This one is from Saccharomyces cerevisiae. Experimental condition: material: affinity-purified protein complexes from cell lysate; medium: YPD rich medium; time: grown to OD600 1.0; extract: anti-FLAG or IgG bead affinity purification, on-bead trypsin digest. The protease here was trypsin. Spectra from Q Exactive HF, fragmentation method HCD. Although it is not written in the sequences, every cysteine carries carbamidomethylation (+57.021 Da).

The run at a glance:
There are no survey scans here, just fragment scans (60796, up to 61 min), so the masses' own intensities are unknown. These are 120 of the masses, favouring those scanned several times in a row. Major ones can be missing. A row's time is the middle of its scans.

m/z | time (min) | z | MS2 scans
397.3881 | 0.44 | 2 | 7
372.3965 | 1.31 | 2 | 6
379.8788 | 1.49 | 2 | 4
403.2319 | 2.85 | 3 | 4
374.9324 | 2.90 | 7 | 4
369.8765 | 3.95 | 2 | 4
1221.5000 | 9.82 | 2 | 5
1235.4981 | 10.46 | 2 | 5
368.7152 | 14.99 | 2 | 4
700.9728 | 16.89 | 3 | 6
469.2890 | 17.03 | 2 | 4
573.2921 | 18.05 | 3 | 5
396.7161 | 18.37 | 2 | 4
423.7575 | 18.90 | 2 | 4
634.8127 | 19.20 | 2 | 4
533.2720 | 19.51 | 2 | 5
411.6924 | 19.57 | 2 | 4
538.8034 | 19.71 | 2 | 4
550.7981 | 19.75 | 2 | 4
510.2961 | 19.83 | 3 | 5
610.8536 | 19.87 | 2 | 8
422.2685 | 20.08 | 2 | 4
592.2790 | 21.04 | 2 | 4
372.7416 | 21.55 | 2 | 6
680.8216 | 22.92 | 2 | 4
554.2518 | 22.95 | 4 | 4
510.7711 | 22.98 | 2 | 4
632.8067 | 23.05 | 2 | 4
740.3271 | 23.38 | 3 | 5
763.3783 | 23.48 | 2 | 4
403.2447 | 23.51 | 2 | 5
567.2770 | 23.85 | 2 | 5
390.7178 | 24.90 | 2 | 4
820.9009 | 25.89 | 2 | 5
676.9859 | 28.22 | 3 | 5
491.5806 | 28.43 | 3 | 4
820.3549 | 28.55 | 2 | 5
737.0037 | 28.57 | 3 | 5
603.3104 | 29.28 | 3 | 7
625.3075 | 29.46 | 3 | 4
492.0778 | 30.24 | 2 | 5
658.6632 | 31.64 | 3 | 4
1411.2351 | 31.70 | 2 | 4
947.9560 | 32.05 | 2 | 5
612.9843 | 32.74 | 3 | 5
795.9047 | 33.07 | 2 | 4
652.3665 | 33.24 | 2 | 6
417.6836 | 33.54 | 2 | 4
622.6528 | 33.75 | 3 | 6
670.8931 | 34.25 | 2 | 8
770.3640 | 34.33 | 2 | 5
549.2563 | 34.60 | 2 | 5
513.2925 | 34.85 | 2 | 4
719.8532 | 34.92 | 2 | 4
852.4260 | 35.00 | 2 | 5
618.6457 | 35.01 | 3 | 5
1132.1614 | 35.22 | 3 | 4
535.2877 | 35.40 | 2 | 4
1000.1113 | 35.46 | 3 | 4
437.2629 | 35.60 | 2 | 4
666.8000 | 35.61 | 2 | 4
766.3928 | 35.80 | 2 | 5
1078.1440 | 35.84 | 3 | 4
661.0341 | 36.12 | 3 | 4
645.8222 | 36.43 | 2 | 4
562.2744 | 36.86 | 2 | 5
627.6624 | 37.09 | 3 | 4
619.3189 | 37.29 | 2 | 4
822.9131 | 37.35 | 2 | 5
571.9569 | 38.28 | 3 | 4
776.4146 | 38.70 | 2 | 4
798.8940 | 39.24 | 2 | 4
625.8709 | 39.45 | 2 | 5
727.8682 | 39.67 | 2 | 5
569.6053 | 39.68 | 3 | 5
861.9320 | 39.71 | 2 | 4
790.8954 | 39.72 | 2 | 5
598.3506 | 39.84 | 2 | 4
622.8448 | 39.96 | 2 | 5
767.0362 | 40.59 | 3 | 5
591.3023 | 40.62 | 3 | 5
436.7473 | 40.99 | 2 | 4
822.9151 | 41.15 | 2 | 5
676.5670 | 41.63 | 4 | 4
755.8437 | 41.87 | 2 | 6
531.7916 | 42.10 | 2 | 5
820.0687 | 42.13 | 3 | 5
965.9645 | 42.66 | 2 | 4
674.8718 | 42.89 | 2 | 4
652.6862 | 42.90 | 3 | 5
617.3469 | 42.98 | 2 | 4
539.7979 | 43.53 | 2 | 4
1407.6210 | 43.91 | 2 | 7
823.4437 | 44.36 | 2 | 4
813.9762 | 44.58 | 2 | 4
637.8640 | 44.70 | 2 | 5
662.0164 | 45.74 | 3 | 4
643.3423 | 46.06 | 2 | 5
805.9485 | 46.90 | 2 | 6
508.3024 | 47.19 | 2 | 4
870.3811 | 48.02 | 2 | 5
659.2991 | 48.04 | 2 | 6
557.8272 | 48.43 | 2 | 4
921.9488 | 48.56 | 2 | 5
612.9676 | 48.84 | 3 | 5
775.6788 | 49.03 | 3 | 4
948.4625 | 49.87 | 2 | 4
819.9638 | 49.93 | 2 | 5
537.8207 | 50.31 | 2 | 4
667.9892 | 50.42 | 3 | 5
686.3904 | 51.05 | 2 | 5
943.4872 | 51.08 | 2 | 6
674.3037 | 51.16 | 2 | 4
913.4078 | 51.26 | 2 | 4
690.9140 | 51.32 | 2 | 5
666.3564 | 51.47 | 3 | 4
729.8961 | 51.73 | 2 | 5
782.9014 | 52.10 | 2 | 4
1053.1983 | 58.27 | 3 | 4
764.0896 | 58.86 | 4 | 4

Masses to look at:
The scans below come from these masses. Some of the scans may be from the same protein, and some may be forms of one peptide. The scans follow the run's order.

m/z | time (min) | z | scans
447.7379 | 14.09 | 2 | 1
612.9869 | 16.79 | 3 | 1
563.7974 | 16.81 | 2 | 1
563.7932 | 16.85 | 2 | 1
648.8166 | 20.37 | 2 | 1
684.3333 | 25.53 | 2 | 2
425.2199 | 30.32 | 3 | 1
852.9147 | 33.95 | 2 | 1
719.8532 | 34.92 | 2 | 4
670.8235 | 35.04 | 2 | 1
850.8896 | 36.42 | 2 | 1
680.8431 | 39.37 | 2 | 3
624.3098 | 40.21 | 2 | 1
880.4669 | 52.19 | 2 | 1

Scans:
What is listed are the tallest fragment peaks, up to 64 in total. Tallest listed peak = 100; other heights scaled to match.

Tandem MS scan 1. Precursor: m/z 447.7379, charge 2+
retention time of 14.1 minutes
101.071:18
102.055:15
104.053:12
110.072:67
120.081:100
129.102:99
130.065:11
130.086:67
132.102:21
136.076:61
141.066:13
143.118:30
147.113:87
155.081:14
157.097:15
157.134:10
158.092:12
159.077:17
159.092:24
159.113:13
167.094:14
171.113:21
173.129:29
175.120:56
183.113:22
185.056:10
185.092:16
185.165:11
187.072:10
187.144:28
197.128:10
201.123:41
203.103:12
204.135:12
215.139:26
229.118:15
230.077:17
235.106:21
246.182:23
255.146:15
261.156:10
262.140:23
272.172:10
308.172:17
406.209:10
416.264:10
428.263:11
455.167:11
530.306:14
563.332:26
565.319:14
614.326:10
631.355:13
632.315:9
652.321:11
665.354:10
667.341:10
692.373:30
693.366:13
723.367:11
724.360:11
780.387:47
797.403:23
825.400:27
Rank 1: TTEFQLR (high, 95%)
Source protein: Negative growth regulatory protein NGR1 (NGR1, P32831)
Fragment assignments: y1+ +R = 175.120; y3+ +QL = 416.264; y4+ +F = 563.332; y5+ +E = 692.373; b2+ +TT = 203.103; y1-NH3+ = 158.092; b2-H2O+ = 185.092; immonium Q = 101.071; immonium E = 102.055; immonium F = 120.081

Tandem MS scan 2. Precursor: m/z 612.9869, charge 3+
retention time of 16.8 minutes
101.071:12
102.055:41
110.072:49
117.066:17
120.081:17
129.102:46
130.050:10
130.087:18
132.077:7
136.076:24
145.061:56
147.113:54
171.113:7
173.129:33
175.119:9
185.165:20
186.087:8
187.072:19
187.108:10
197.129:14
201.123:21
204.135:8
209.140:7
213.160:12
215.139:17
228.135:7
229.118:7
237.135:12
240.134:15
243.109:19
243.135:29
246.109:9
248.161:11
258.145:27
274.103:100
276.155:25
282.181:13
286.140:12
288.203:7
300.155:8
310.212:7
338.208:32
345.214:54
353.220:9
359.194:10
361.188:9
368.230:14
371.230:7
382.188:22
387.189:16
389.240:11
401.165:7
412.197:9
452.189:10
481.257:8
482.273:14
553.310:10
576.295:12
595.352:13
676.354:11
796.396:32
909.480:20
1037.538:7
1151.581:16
Rank 1: SGEIVSINQINEAHPTK (very high, 99%)
Source protein: Large ribosomal subunit protein eL20A (RPL20A, P0CX23)
Fragment assignments: y1+ +K = 147.113; y2+ +T = 248.161; y3+ +P = 345.214; y4+ +H = 482.273; y5+ +A = 553.310; y7+ +NE = 796.396; y8+ +I = 909.480; y9+ +Q = 1037.538; y10+ +N = 1151.581; y10++ = 576.295; y12++ +SI = 676.354; b2+ +SG = 145.061; b3+ +E = 274.103; b4+ +I = 387.189; y1-H2O+ = 129.102; y1-NH3+ = 130.087; a2+ = 117.066; a3+ = 246.109; a4+ = 359.194; int(SI-CO) = 173.129; int(IV-CO) = 185.165; int(GE) = 187.072; int(VS) = 187.108; int(SI) = 201.123; int(IV) = 213.160; int(EI-CO) = 215.139; int(IN) = 228.135; int(NQ) = 243.109; int(EI) = 243.135; int(GEI) = 300.155; int(NEAH) = 452.189; immonium Q = 101.071; immonium E = 102.055; immonium H = 110.072

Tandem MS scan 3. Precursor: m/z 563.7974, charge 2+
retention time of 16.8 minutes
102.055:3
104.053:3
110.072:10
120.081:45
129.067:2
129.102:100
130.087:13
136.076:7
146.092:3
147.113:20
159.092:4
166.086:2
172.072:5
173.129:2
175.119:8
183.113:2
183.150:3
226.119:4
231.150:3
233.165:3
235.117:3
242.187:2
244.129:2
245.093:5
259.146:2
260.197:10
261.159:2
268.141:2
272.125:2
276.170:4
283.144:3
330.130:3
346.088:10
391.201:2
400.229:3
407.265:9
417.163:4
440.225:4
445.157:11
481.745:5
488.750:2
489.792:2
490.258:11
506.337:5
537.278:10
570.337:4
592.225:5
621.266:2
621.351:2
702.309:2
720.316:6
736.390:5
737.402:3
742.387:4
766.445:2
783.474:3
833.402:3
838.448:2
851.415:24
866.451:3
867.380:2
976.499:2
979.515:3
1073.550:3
Rank 1: FKDDDVFLK (high, 90%)
Source protein: Tryptophan--tRNA ligase, cytoplasmic (WRS1, Q12109)
Fragment assignments: y1+ +K = 147.113; y2+ +L = 260.197; y3+ +F = 407.265; y4+ +V = 506.337; y6+ +DD = 736.390; y7+ +D = 851.415; y8+ +K = 979.515; y8++ = 490.258; b2+ +FK = 276.170; b3+ +D = 391.201; b6+ +DDV = 720.316; b7+ +F = 867.380; y1-H2O+ = 129.102; y1-NH3+ = 130.087; y2-H2O+ = 242.187; y7-H2O+ = 833.402; y8-NH3++ = 481.745; b2-NH3+ = 259.146; b6-H2O+ = 702.309; int(DDV) = 330.130; int(DDD) = 346.088; int(DDDV) = 445.157; immonium F = 120.081

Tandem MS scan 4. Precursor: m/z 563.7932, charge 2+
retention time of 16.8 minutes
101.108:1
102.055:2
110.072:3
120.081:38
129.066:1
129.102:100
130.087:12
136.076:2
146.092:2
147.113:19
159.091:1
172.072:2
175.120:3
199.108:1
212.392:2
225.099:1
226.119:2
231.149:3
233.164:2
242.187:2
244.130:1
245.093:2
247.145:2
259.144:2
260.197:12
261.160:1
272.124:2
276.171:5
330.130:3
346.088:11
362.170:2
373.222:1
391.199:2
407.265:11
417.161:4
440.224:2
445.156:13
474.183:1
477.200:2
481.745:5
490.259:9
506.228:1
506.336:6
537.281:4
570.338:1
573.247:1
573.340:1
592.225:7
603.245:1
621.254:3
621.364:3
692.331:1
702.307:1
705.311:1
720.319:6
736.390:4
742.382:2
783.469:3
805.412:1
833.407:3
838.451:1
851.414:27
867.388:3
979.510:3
Same precursor as scan 3 and at about the same time. The peaks in common include scan 3's y1+, y2+, y3+, y4+, y6+, y7+, y8+ and y8++.
Rank 1: FKDDDVFLK (very high, 99%)
Source protein: Tryptophan--tRNA ligase, cytoplasmic (WRS1, Q12109)
Fragment assignments: y1+ +K = 147.113; y2+ +L = 260.197; y3+ +F = 407.265; y4+ +V = 506.336; y5+ +D = 621.364; y6+ +D = 736.390; y7+ +D = 851.414; y8+ +K = 979.510; y8++ = 490.259; b2+ +FK = 276.171; b3+ +D = 391.199; b4+ +D = 506.228; b5+ +D = 621.254; b6+ +V = 720.319; b7+ +F = 867.388; y1-H2O+ = 129.102; y1-NH3+ = 130.087; y2-H2O+ = 242.187; y7-H2O+ = 833.407; y8-NH3++ = 481.745; b2-NH3+ = 259.144; b5-H2O+ = 603.245; b6-H2O+ = 702.307; int(FL-CO) = 233.164; int(KD) = 244.130; int(VF) = 247.145; int(FL) = 261.160; int(DDV) = 330.130; int(DDD) = 346.088; int(DVF) = 362.170; int(DDDV) = 445.156; int(KDDD) = 474.183; int(DDVF) = 477.200; immonium K = 101.108; immonium F = 120.081

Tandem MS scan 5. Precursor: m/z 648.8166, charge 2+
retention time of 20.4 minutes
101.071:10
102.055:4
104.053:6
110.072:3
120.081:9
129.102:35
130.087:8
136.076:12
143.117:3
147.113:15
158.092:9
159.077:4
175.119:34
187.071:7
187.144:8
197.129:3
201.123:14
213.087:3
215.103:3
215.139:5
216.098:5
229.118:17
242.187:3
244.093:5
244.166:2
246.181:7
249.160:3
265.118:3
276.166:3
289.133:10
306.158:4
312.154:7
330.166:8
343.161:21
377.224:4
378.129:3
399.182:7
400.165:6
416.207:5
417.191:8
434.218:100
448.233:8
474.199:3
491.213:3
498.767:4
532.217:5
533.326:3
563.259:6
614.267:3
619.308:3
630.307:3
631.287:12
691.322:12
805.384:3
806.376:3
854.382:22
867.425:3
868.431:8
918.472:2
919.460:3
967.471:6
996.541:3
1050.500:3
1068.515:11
Rank 1: VETLYQDMAAR (very high, 99%)
Source protein: Large ribosomal subunit protein eL20A (RPL20A, P0CX23)
Fragment assignments: y1+ +R = 175.119; y4+ +MAA = 448.233; y5+ +D = 563.259; y6+ +Q = 691.322; y7+ +Y = 854.382; y8+ +L = 967.471; y9+ +T = 1068.515; b2+ +VE = 229.118; b3+ +T = 330.166; y1-NH3+ = 158.092; y9-H2O+ = 1050.500; b3-H2O+ = 312.154; a2+ = 201.123; immonium Q = 101.071; immonium E = 102.055; immonium M = 104.053; immonium Y = 136.076

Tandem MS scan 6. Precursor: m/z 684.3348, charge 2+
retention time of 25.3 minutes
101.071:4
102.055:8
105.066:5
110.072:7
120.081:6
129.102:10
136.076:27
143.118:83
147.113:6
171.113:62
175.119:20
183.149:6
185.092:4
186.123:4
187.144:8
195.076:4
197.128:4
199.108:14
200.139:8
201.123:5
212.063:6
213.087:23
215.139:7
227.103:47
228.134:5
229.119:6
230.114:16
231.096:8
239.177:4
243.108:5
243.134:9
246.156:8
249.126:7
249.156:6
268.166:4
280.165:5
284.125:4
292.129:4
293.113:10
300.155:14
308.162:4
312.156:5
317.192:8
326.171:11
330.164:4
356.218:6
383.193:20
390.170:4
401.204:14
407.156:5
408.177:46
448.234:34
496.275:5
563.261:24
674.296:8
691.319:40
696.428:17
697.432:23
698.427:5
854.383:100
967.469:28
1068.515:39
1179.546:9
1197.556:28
Relative to scan 5, the neutral mass is about 71.04 Da heavier. Recurring here: that scan's y1+, y4+, y5+, y6+, y7+, y8+ and y9+. Shifted by that mass: scan 5's b2+ to 300.155 (b3+ here), b3+ to 401.204 (b4+ here).
Rank 1: AVETLYQDMAAR (very high, 99%)
Source protein: Large ribosomal subunit protein eL20A (RPL20A, P0CX23)
Fragment assignments: y1+ +R = 175.119; y2+ +A = 246.156; y3+ +A = 317.192; y4+ +M = 448.234; y5+ +D = 563.261; y6+ +Q = 691.319; y7+ +Y = 854.383; y8+ +L = 967.469; y9+ +T = 1068.515; y10+ +E = 1197.556; b2+ +AV = 171.113; b3+ +E = 300.155; b4+ +T = 401.204; y6-NH3+ = 674.296; y10-H2O+ = 1179.546; b4-H2O+ = 383.193; b5-H2O+ = 496.275; a2+ = 143.118; int(TL-CO) = 187.144; int(TL-H2O) = 197.128; int(VE-CO) = 201.123; int(ET-H2O) = 213.087; int(TL) = 215.139; int(VE) = 229.119; int(ET) = 231.096; int(YQ) = 292.129; int(VET-H2O) = 312.156; int(VET) = 330.164; int(YQD) = 407.156; immonium Q = 101.071; immonium E = 102.055; immonium Y = 136.076

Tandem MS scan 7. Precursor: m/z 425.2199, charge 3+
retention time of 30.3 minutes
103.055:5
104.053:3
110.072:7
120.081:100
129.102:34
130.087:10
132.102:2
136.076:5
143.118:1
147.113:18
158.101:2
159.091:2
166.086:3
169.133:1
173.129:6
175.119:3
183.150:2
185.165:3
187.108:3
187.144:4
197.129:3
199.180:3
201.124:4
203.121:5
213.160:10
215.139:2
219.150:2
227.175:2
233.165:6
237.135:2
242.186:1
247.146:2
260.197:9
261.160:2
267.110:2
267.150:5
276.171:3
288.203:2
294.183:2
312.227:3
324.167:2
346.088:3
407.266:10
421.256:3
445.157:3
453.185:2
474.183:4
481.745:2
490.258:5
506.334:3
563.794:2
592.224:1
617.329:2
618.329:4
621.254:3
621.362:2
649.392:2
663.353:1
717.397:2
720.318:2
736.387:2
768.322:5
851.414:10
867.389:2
Relative to scan 3, the neutral mass is about 147.06 Da heavier. Shared peaks include scan 3's y1+, y2+, y3+, y4+, y6+, y7+ and y8++. Moved by the same mass: that scan's b6+ to 867.389 (b7+ here).
Rank 1: FFKDDDVFLK (very high, 99%)
Source protein: Tryptophan--tRNA ligase, cytoplasmic (WRS1, Q12109)
Fragment assignments: y1+ +K = 147.113; y2+ +L = 260.197; y3+ +F = 407.266; y4+ +V = 506.334; y5+ +D = 621.362; y6+ +D = 736.387; y7+ +D = 851.414; y8++ +K = 490.258; y9++ +F = 563.794; b6+ = 768.322; b7+ +V = 867.389; y1-H2O+ = 129.102; y1-NH3+ = 130.087; y2-H2O+ = 242.186; y8-NH3++ = 481.745; a2+ = 267.150; int(VF-CO) = 219.150; int(FL-CO) = 233.165; int(VF) = 247.146; int(FL) = 261.160; int(FK) = 276.171; int(DDD) = 346.088; int(DDDV) = 445.157; int(KDDD) = 474.183; immonium F = 120.081

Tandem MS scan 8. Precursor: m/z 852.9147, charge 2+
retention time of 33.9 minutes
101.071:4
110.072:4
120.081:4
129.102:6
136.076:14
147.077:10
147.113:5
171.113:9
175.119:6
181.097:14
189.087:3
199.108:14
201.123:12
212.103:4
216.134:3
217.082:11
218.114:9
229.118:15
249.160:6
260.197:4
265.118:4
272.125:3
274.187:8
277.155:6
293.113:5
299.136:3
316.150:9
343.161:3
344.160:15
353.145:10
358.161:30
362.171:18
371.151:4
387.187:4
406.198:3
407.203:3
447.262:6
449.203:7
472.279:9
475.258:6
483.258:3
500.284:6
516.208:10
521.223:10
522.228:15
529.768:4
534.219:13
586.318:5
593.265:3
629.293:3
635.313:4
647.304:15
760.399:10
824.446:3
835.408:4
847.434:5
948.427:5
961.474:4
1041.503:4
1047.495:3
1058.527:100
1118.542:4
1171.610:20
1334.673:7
Rank 1: GDPTYLPNSPYPEVR (very high, 99%)
Source protein: Oligopeptide transporter 1 (OPT1, P40897)
Fragment assignments: y1+ +R = 175.119; y2+ +V = 274.187; y4+ +PE = 500.284; y6+ +PY = 760.399; y7+ +S = 847.434; y8+ +N = 961.474; y9+ +P = 1058.527; y9++ = 529.768; y10+ +L = 1171.610; y11+ +Y = 1334.673; b5+ = 534.219; b6+ +L = 647.304; y4-NH3+ = 483.258; y9-NH3+ = 1041.503; b4-H2O+ = 353.145; b5-H2O+ = 516.208; b6-H2O+ = 629.293; int(PT-CO) = 171.113; int(PT-H2O) = 181.097; int(PT) = 199.108; int(EV-CO) = 201.123; int(PN) = 212.103; int(EV) = 229.118; int(YL-CO) = 249.160; int(TY) = 265.118; int(YL) = 277.155; int(PNS) = 299.136; int(PTY-H2O) = 344.160; int(PTY) = 362.171; int(PTYL) = 475.258; immonium Y = 136.076
Probably mixed in: SEVAAEAVCAMNPDLK, charge 2, m/z 852.90; its peaks: y1+ = 147.113; b2+ = 217.082; y2+ = 260.197; b3+ = 316.150; b4+ = 387.187; y4+ = 472.279; y5+ = 586.318; y8+ = 948.427; y9+ = 1047.495

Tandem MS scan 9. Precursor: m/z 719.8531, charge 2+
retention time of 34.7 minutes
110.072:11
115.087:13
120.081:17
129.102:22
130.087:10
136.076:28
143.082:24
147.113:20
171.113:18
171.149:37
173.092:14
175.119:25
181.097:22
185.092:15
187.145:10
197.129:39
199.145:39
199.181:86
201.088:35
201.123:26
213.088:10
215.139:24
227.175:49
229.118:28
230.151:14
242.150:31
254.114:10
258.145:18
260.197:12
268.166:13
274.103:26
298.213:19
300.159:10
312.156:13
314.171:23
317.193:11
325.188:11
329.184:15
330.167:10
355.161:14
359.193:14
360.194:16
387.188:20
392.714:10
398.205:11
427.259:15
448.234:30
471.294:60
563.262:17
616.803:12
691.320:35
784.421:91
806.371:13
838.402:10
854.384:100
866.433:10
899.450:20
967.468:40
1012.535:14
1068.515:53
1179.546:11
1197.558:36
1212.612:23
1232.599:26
Relative to scan 6, this peptide measures about 71.04 Da heavier. The peaks in common include scan 6's y3+, y4+, y5+, y6+, y7+, y8+, y9+ and y10+. Moved by the same mass: scan 6's b2+ to 242.150 (b3+ here).
Rank 1: AAVETLYQDMAAR (very high, 99%)
Source protein: Large ribosomal subunit protein eL20A (RPL20A, P0CX23)
Fragment assignments: y1+ +R = 175.119; y3+ +AA = 317.193; y4+ +M = 448.234; y5+ +D = 563.262; y6+ +Q = 691.320; y7+ +Y = 854.384; y8+ +L = 967.468; y9+ +T = 1068.515; y10+ +E = 1197.558; b2+ +AA = 143.082; b3+ +V = 242.150; y10-H2O+ = 1179.546; a2+ = 115.087; int(VET-H2O) = 312.156; int(VET) = 330.167; immonium Y = 136.076

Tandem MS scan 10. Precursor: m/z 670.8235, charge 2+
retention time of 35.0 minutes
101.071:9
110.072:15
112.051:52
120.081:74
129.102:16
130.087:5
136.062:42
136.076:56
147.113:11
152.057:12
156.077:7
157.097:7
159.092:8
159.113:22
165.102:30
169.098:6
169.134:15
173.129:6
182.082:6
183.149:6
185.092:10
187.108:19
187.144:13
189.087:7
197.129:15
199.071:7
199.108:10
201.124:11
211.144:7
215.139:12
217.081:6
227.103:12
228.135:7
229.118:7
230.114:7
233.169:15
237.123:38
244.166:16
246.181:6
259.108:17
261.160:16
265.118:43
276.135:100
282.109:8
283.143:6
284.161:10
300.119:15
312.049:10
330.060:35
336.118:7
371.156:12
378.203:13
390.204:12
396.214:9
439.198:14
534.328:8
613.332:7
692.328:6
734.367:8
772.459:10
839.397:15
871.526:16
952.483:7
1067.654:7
Rank 1: DTTAIFMTDTPK (high, 95%)
Source protein: Tryptophan--tRNA ligase, cytoplasmic (WRS1, Q12109)
Fragment assignments: y1+ +K = 147.113; y2+ +P = 244.166; y6+ = 692.328; y7+ +F = 839.397; y8+ +I = 952.483; b2+ +DT = 217.081; y1-H2O+ = 129.102; y1-NH3+ = 130.087; b2-H2O+ = 199.071; b3-H2O+ = 300.119; b4-H2O+ = 371.156; a2+ = 189.087; immonium F = 120.081

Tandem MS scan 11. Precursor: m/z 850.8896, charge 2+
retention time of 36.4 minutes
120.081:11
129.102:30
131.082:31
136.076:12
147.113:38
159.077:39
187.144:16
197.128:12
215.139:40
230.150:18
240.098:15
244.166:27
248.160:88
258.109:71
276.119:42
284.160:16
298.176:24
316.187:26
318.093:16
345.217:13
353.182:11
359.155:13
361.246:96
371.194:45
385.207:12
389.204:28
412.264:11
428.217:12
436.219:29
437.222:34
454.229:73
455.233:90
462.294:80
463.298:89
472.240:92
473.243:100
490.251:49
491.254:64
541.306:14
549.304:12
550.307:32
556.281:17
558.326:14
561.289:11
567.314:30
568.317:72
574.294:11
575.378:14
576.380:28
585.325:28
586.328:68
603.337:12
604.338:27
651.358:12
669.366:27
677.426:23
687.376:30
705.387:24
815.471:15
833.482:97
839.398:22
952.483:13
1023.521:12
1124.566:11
Compared with scan 10, the neutral mass is about 360.13 Da heavier. Recurring here: that scan's y1+, y2+, y7+ and y8+.
Rank 1: SASDDTTAIFMTDTPK (high, 90%)
Source protein: Tryptophan--tRNA ligase, cytoplasmic (WRS1, Q12109)
Fragment assignments: y1+ +K = 147.113; y2+ +P = 244.166; y3+ +T = 345.217; y5+ +TD = 561.289; y7+ +FM = 839.398; y8+ +I = 952.483; y9+ +A = 1023.521; y10+ +T = 1124.566; b2+ +SA = 159.077; y1-H2O+ = 129.102; a2+ = 131.082; immonium F = 120.081

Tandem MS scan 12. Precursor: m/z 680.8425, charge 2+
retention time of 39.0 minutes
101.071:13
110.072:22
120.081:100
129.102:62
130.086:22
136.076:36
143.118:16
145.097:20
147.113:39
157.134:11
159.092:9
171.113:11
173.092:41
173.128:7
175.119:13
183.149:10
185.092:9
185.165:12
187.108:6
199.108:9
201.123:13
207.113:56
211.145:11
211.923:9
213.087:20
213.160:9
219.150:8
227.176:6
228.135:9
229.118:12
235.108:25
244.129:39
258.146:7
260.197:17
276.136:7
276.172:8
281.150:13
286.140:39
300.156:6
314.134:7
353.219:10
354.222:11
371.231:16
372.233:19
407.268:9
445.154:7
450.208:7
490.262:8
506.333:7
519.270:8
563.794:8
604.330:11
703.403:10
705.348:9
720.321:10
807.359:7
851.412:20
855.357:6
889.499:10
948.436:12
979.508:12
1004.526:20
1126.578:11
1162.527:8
Against scan 7, this peptide measures about 87.03 Da heavier. Recurring here: scan 7's y1+, y2+, y3+, y4+, y7+, y8++ and y9++. Moved by the same mass: scan 7's b6+ to 855.357 (b7+ here).
Rank 1: SFFKDDDVFLK (very high, 99%)
Source protein: Tryptophan--tRNA ligase, cytoplasmic (WRS1, Q12109)
Fragment assignments: y1+ +K = 147.113; y2+ +L = 260.197; y3+ +F = 407.268; y4+ +V = 506.333; y7+ +DDD = 851.412; y8+ +K = 979.508; y8++ = 490.262; y9+ +F = 1126.578; y9++ = 563.794; b2+ +SF = 235.108; b7+ = 855.357; y1-H2O+ = 129.102; y1-NH3+ = 130.086; y5-NH3+ = 604.330; a2+ = 207.113; int(DDDV) = 445.154; immonium F = 120.081

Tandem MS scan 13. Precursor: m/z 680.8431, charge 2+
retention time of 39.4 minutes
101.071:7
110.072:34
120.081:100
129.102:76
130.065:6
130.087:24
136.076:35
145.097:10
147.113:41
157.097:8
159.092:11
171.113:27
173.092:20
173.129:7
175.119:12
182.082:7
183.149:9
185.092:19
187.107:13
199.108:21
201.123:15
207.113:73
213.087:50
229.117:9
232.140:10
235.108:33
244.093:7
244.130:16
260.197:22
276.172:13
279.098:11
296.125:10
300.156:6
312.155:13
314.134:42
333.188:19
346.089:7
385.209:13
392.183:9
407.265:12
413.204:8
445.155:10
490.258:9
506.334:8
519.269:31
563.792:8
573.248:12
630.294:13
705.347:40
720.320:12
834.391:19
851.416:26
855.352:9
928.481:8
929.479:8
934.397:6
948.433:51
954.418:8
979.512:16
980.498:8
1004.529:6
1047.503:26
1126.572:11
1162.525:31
The same precursor as scan 12 and at about the same time. Recurring here: scan 12's y2+, y3+, y4+, y7+, y8+, y8++, y9+ and y9++.
Rank 1: SFFKDDDVFLK (very high, 99%)
Source protein: Tryptophan--tRNA ligase, cytoplasmic (WRS1, Q12109)
Fragment assignments: y1+ +K = 147.113; y2+ +L = 260.197; y3+ +F = 407.265; y4+ +V = 506.334; y7+ +DDD = 851.416; y8+ +K = 979.512; y8++ = 490.258; y9+ +F = 1126.572; y9++ = 563.792; b2+ +SF = 235.108; b7+ = 855.352; b8+ +V = 954.418; y1-H2O+ = 129.102; y1-NH3+ = 130.087; y7-NH3+ = 834.391; a2+ = 207.113; int(DDD) = 346.089; int(DDDV) = 445.155; immonium F = 120.081

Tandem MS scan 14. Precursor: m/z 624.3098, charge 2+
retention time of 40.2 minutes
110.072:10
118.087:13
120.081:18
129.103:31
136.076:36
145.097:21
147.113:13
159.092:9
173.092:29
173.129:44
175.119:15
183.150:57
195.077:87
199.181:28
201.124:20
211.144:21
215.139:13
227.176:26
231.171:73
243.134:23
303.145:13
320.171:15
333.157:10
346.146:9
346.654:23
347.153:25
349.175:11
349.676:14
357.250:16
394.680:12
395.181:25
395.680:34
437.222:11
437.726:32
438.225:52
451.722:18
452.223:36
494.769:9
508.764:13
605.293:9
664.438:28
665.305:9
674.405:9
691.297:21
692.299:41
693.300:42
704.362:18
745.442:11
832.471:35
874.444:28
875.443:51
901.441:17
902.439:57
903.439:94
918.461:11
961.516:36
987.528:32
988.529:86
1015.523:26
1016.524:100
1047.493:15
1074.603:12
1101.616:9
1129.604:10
Rank 1: SIEDVVEDVSR (high, 90%)
Source protein: Tryptophan--tRNA ligase, mitochondrial (MSW1, P04803)
Fragment assignments: y1+ +R = 175.119; y5+ = 605.293; y5++ = 303.145; y6+ +V = 704.362; y8+ +DV = 918.461; y9+ +E = 1047.493; b2+ +SI = 201.124; y8-NH3+ = 901.441; a2+ = 173.129

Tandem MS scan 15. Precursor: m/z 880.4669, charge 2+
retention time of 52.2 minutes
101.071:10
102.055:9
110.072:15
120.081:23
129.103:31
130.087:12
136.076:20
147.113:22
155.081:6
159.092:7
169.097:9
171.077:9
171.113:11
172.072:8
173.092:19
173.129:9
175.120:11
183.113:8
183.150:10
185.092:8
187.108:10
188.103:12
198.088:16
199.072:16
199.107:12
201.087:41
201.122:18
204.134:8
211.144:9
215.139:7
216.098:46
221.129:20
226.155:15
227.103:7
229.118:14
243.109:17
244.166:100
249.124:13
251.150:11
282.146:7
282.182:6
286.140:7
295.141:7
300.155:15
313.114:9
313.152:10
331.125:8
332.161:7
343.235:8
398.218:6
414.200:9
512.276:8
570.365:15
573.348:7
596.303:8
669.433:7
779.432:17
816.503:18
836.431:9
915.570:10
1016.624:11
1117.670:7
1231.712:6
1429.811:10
Rank 1: NTDPTNTTVFVGGLVPK (very high, 99%)
Source protein: Negative growth regulatory protein NGR1 (NGR1, P32831)
Fragment assignments: y1+ +K = 147.113; y2+ +P = 244.166; y3+ +V = 343.235; y6+ +GGL = 570.365; y7+ +V = 669.433; y8+ +F = 816.503; y9+ +V = 915.570; y10+ +T = 1016.624; y11+ +T = 1117.670; y12+ +N = 1231.712; y14+ +PT = 1429.811; b2+ +NT = 216.098; b3+ +D = 331.125; y1-H2O+ = 129.103; y1-NH3+ = 130.087; y2-H2O+ = 226.155; b2-H2O+ = 198.088; b2-NH3+ = 199.072; b3-H2O+ = 313.114; a2+ = 188.103; int(GL) = 171.113; int(TV-CO) = 173.129; int(TV-H2O) = 183.113; int(PT) = 199.107; int(TV) = 201.122; int(PTN-H2O) = 295.141; int(PTN) = 313.152; int(PTNT) = 414.200; immonium F = 120.081

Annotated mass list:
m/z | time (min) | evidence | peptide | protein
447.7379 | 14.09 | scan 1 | TTEFQLR | NGR1
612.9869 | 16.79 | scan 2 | SGEIVSINQINEAHPTK | RPL20A
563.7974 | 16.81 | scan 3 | FKDDDVFLK | WRS1
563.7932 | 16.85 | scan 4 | FKDDDVFLK | WRS1
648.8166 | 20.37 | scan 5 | VETLYQDMAAR | RPL20A
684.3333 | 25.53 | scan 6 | AVETLYQDMAAR | RPL20A
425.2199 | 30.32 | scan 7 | FFKDDDVFLK | WRS1
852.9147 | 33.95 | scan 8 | GDPTYLPNSPYPEVR | OPT1
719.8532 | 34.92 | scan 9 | AAVETLYQDMAAR | RPL20A
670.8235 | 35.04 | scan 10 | DTTAIFMTDTPK | WRS1
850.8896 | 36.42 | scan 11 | SASDDTTAIFMTDTPK | WRS1
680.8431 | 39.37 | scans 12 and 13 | SFFKDDDVFLK | WRS1
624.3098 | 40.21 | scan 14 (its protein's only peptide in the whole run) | SIEDVVEDVSR | MSW1 (rests on one peptide)
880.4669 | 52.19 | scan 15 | NTDPTNTTVFVGGLVPK | NGR1

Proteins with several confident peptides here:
- Scans 1 and 15: 2 peptides of Negative growth regulatory protein NGR1 (NGR1, P32831). These scans cover residues 354-377 of its 672 residues.
- Scans 2, 5, 6 and 9: 4 peptides of Large ribosomal subunit protein eL20A (RPL20A, P0CX23). These scans cover residues 55-71 and 101-113 of its 172 residues.
- Scans 3, 4, 7, 10, 11, 12 and 13: 5 peptides of Tryptophan--tRNA ligase, cytoplasmic (WRS1, Q12109). These scans cover residues 297-312 and 350-360 of its 432 residues.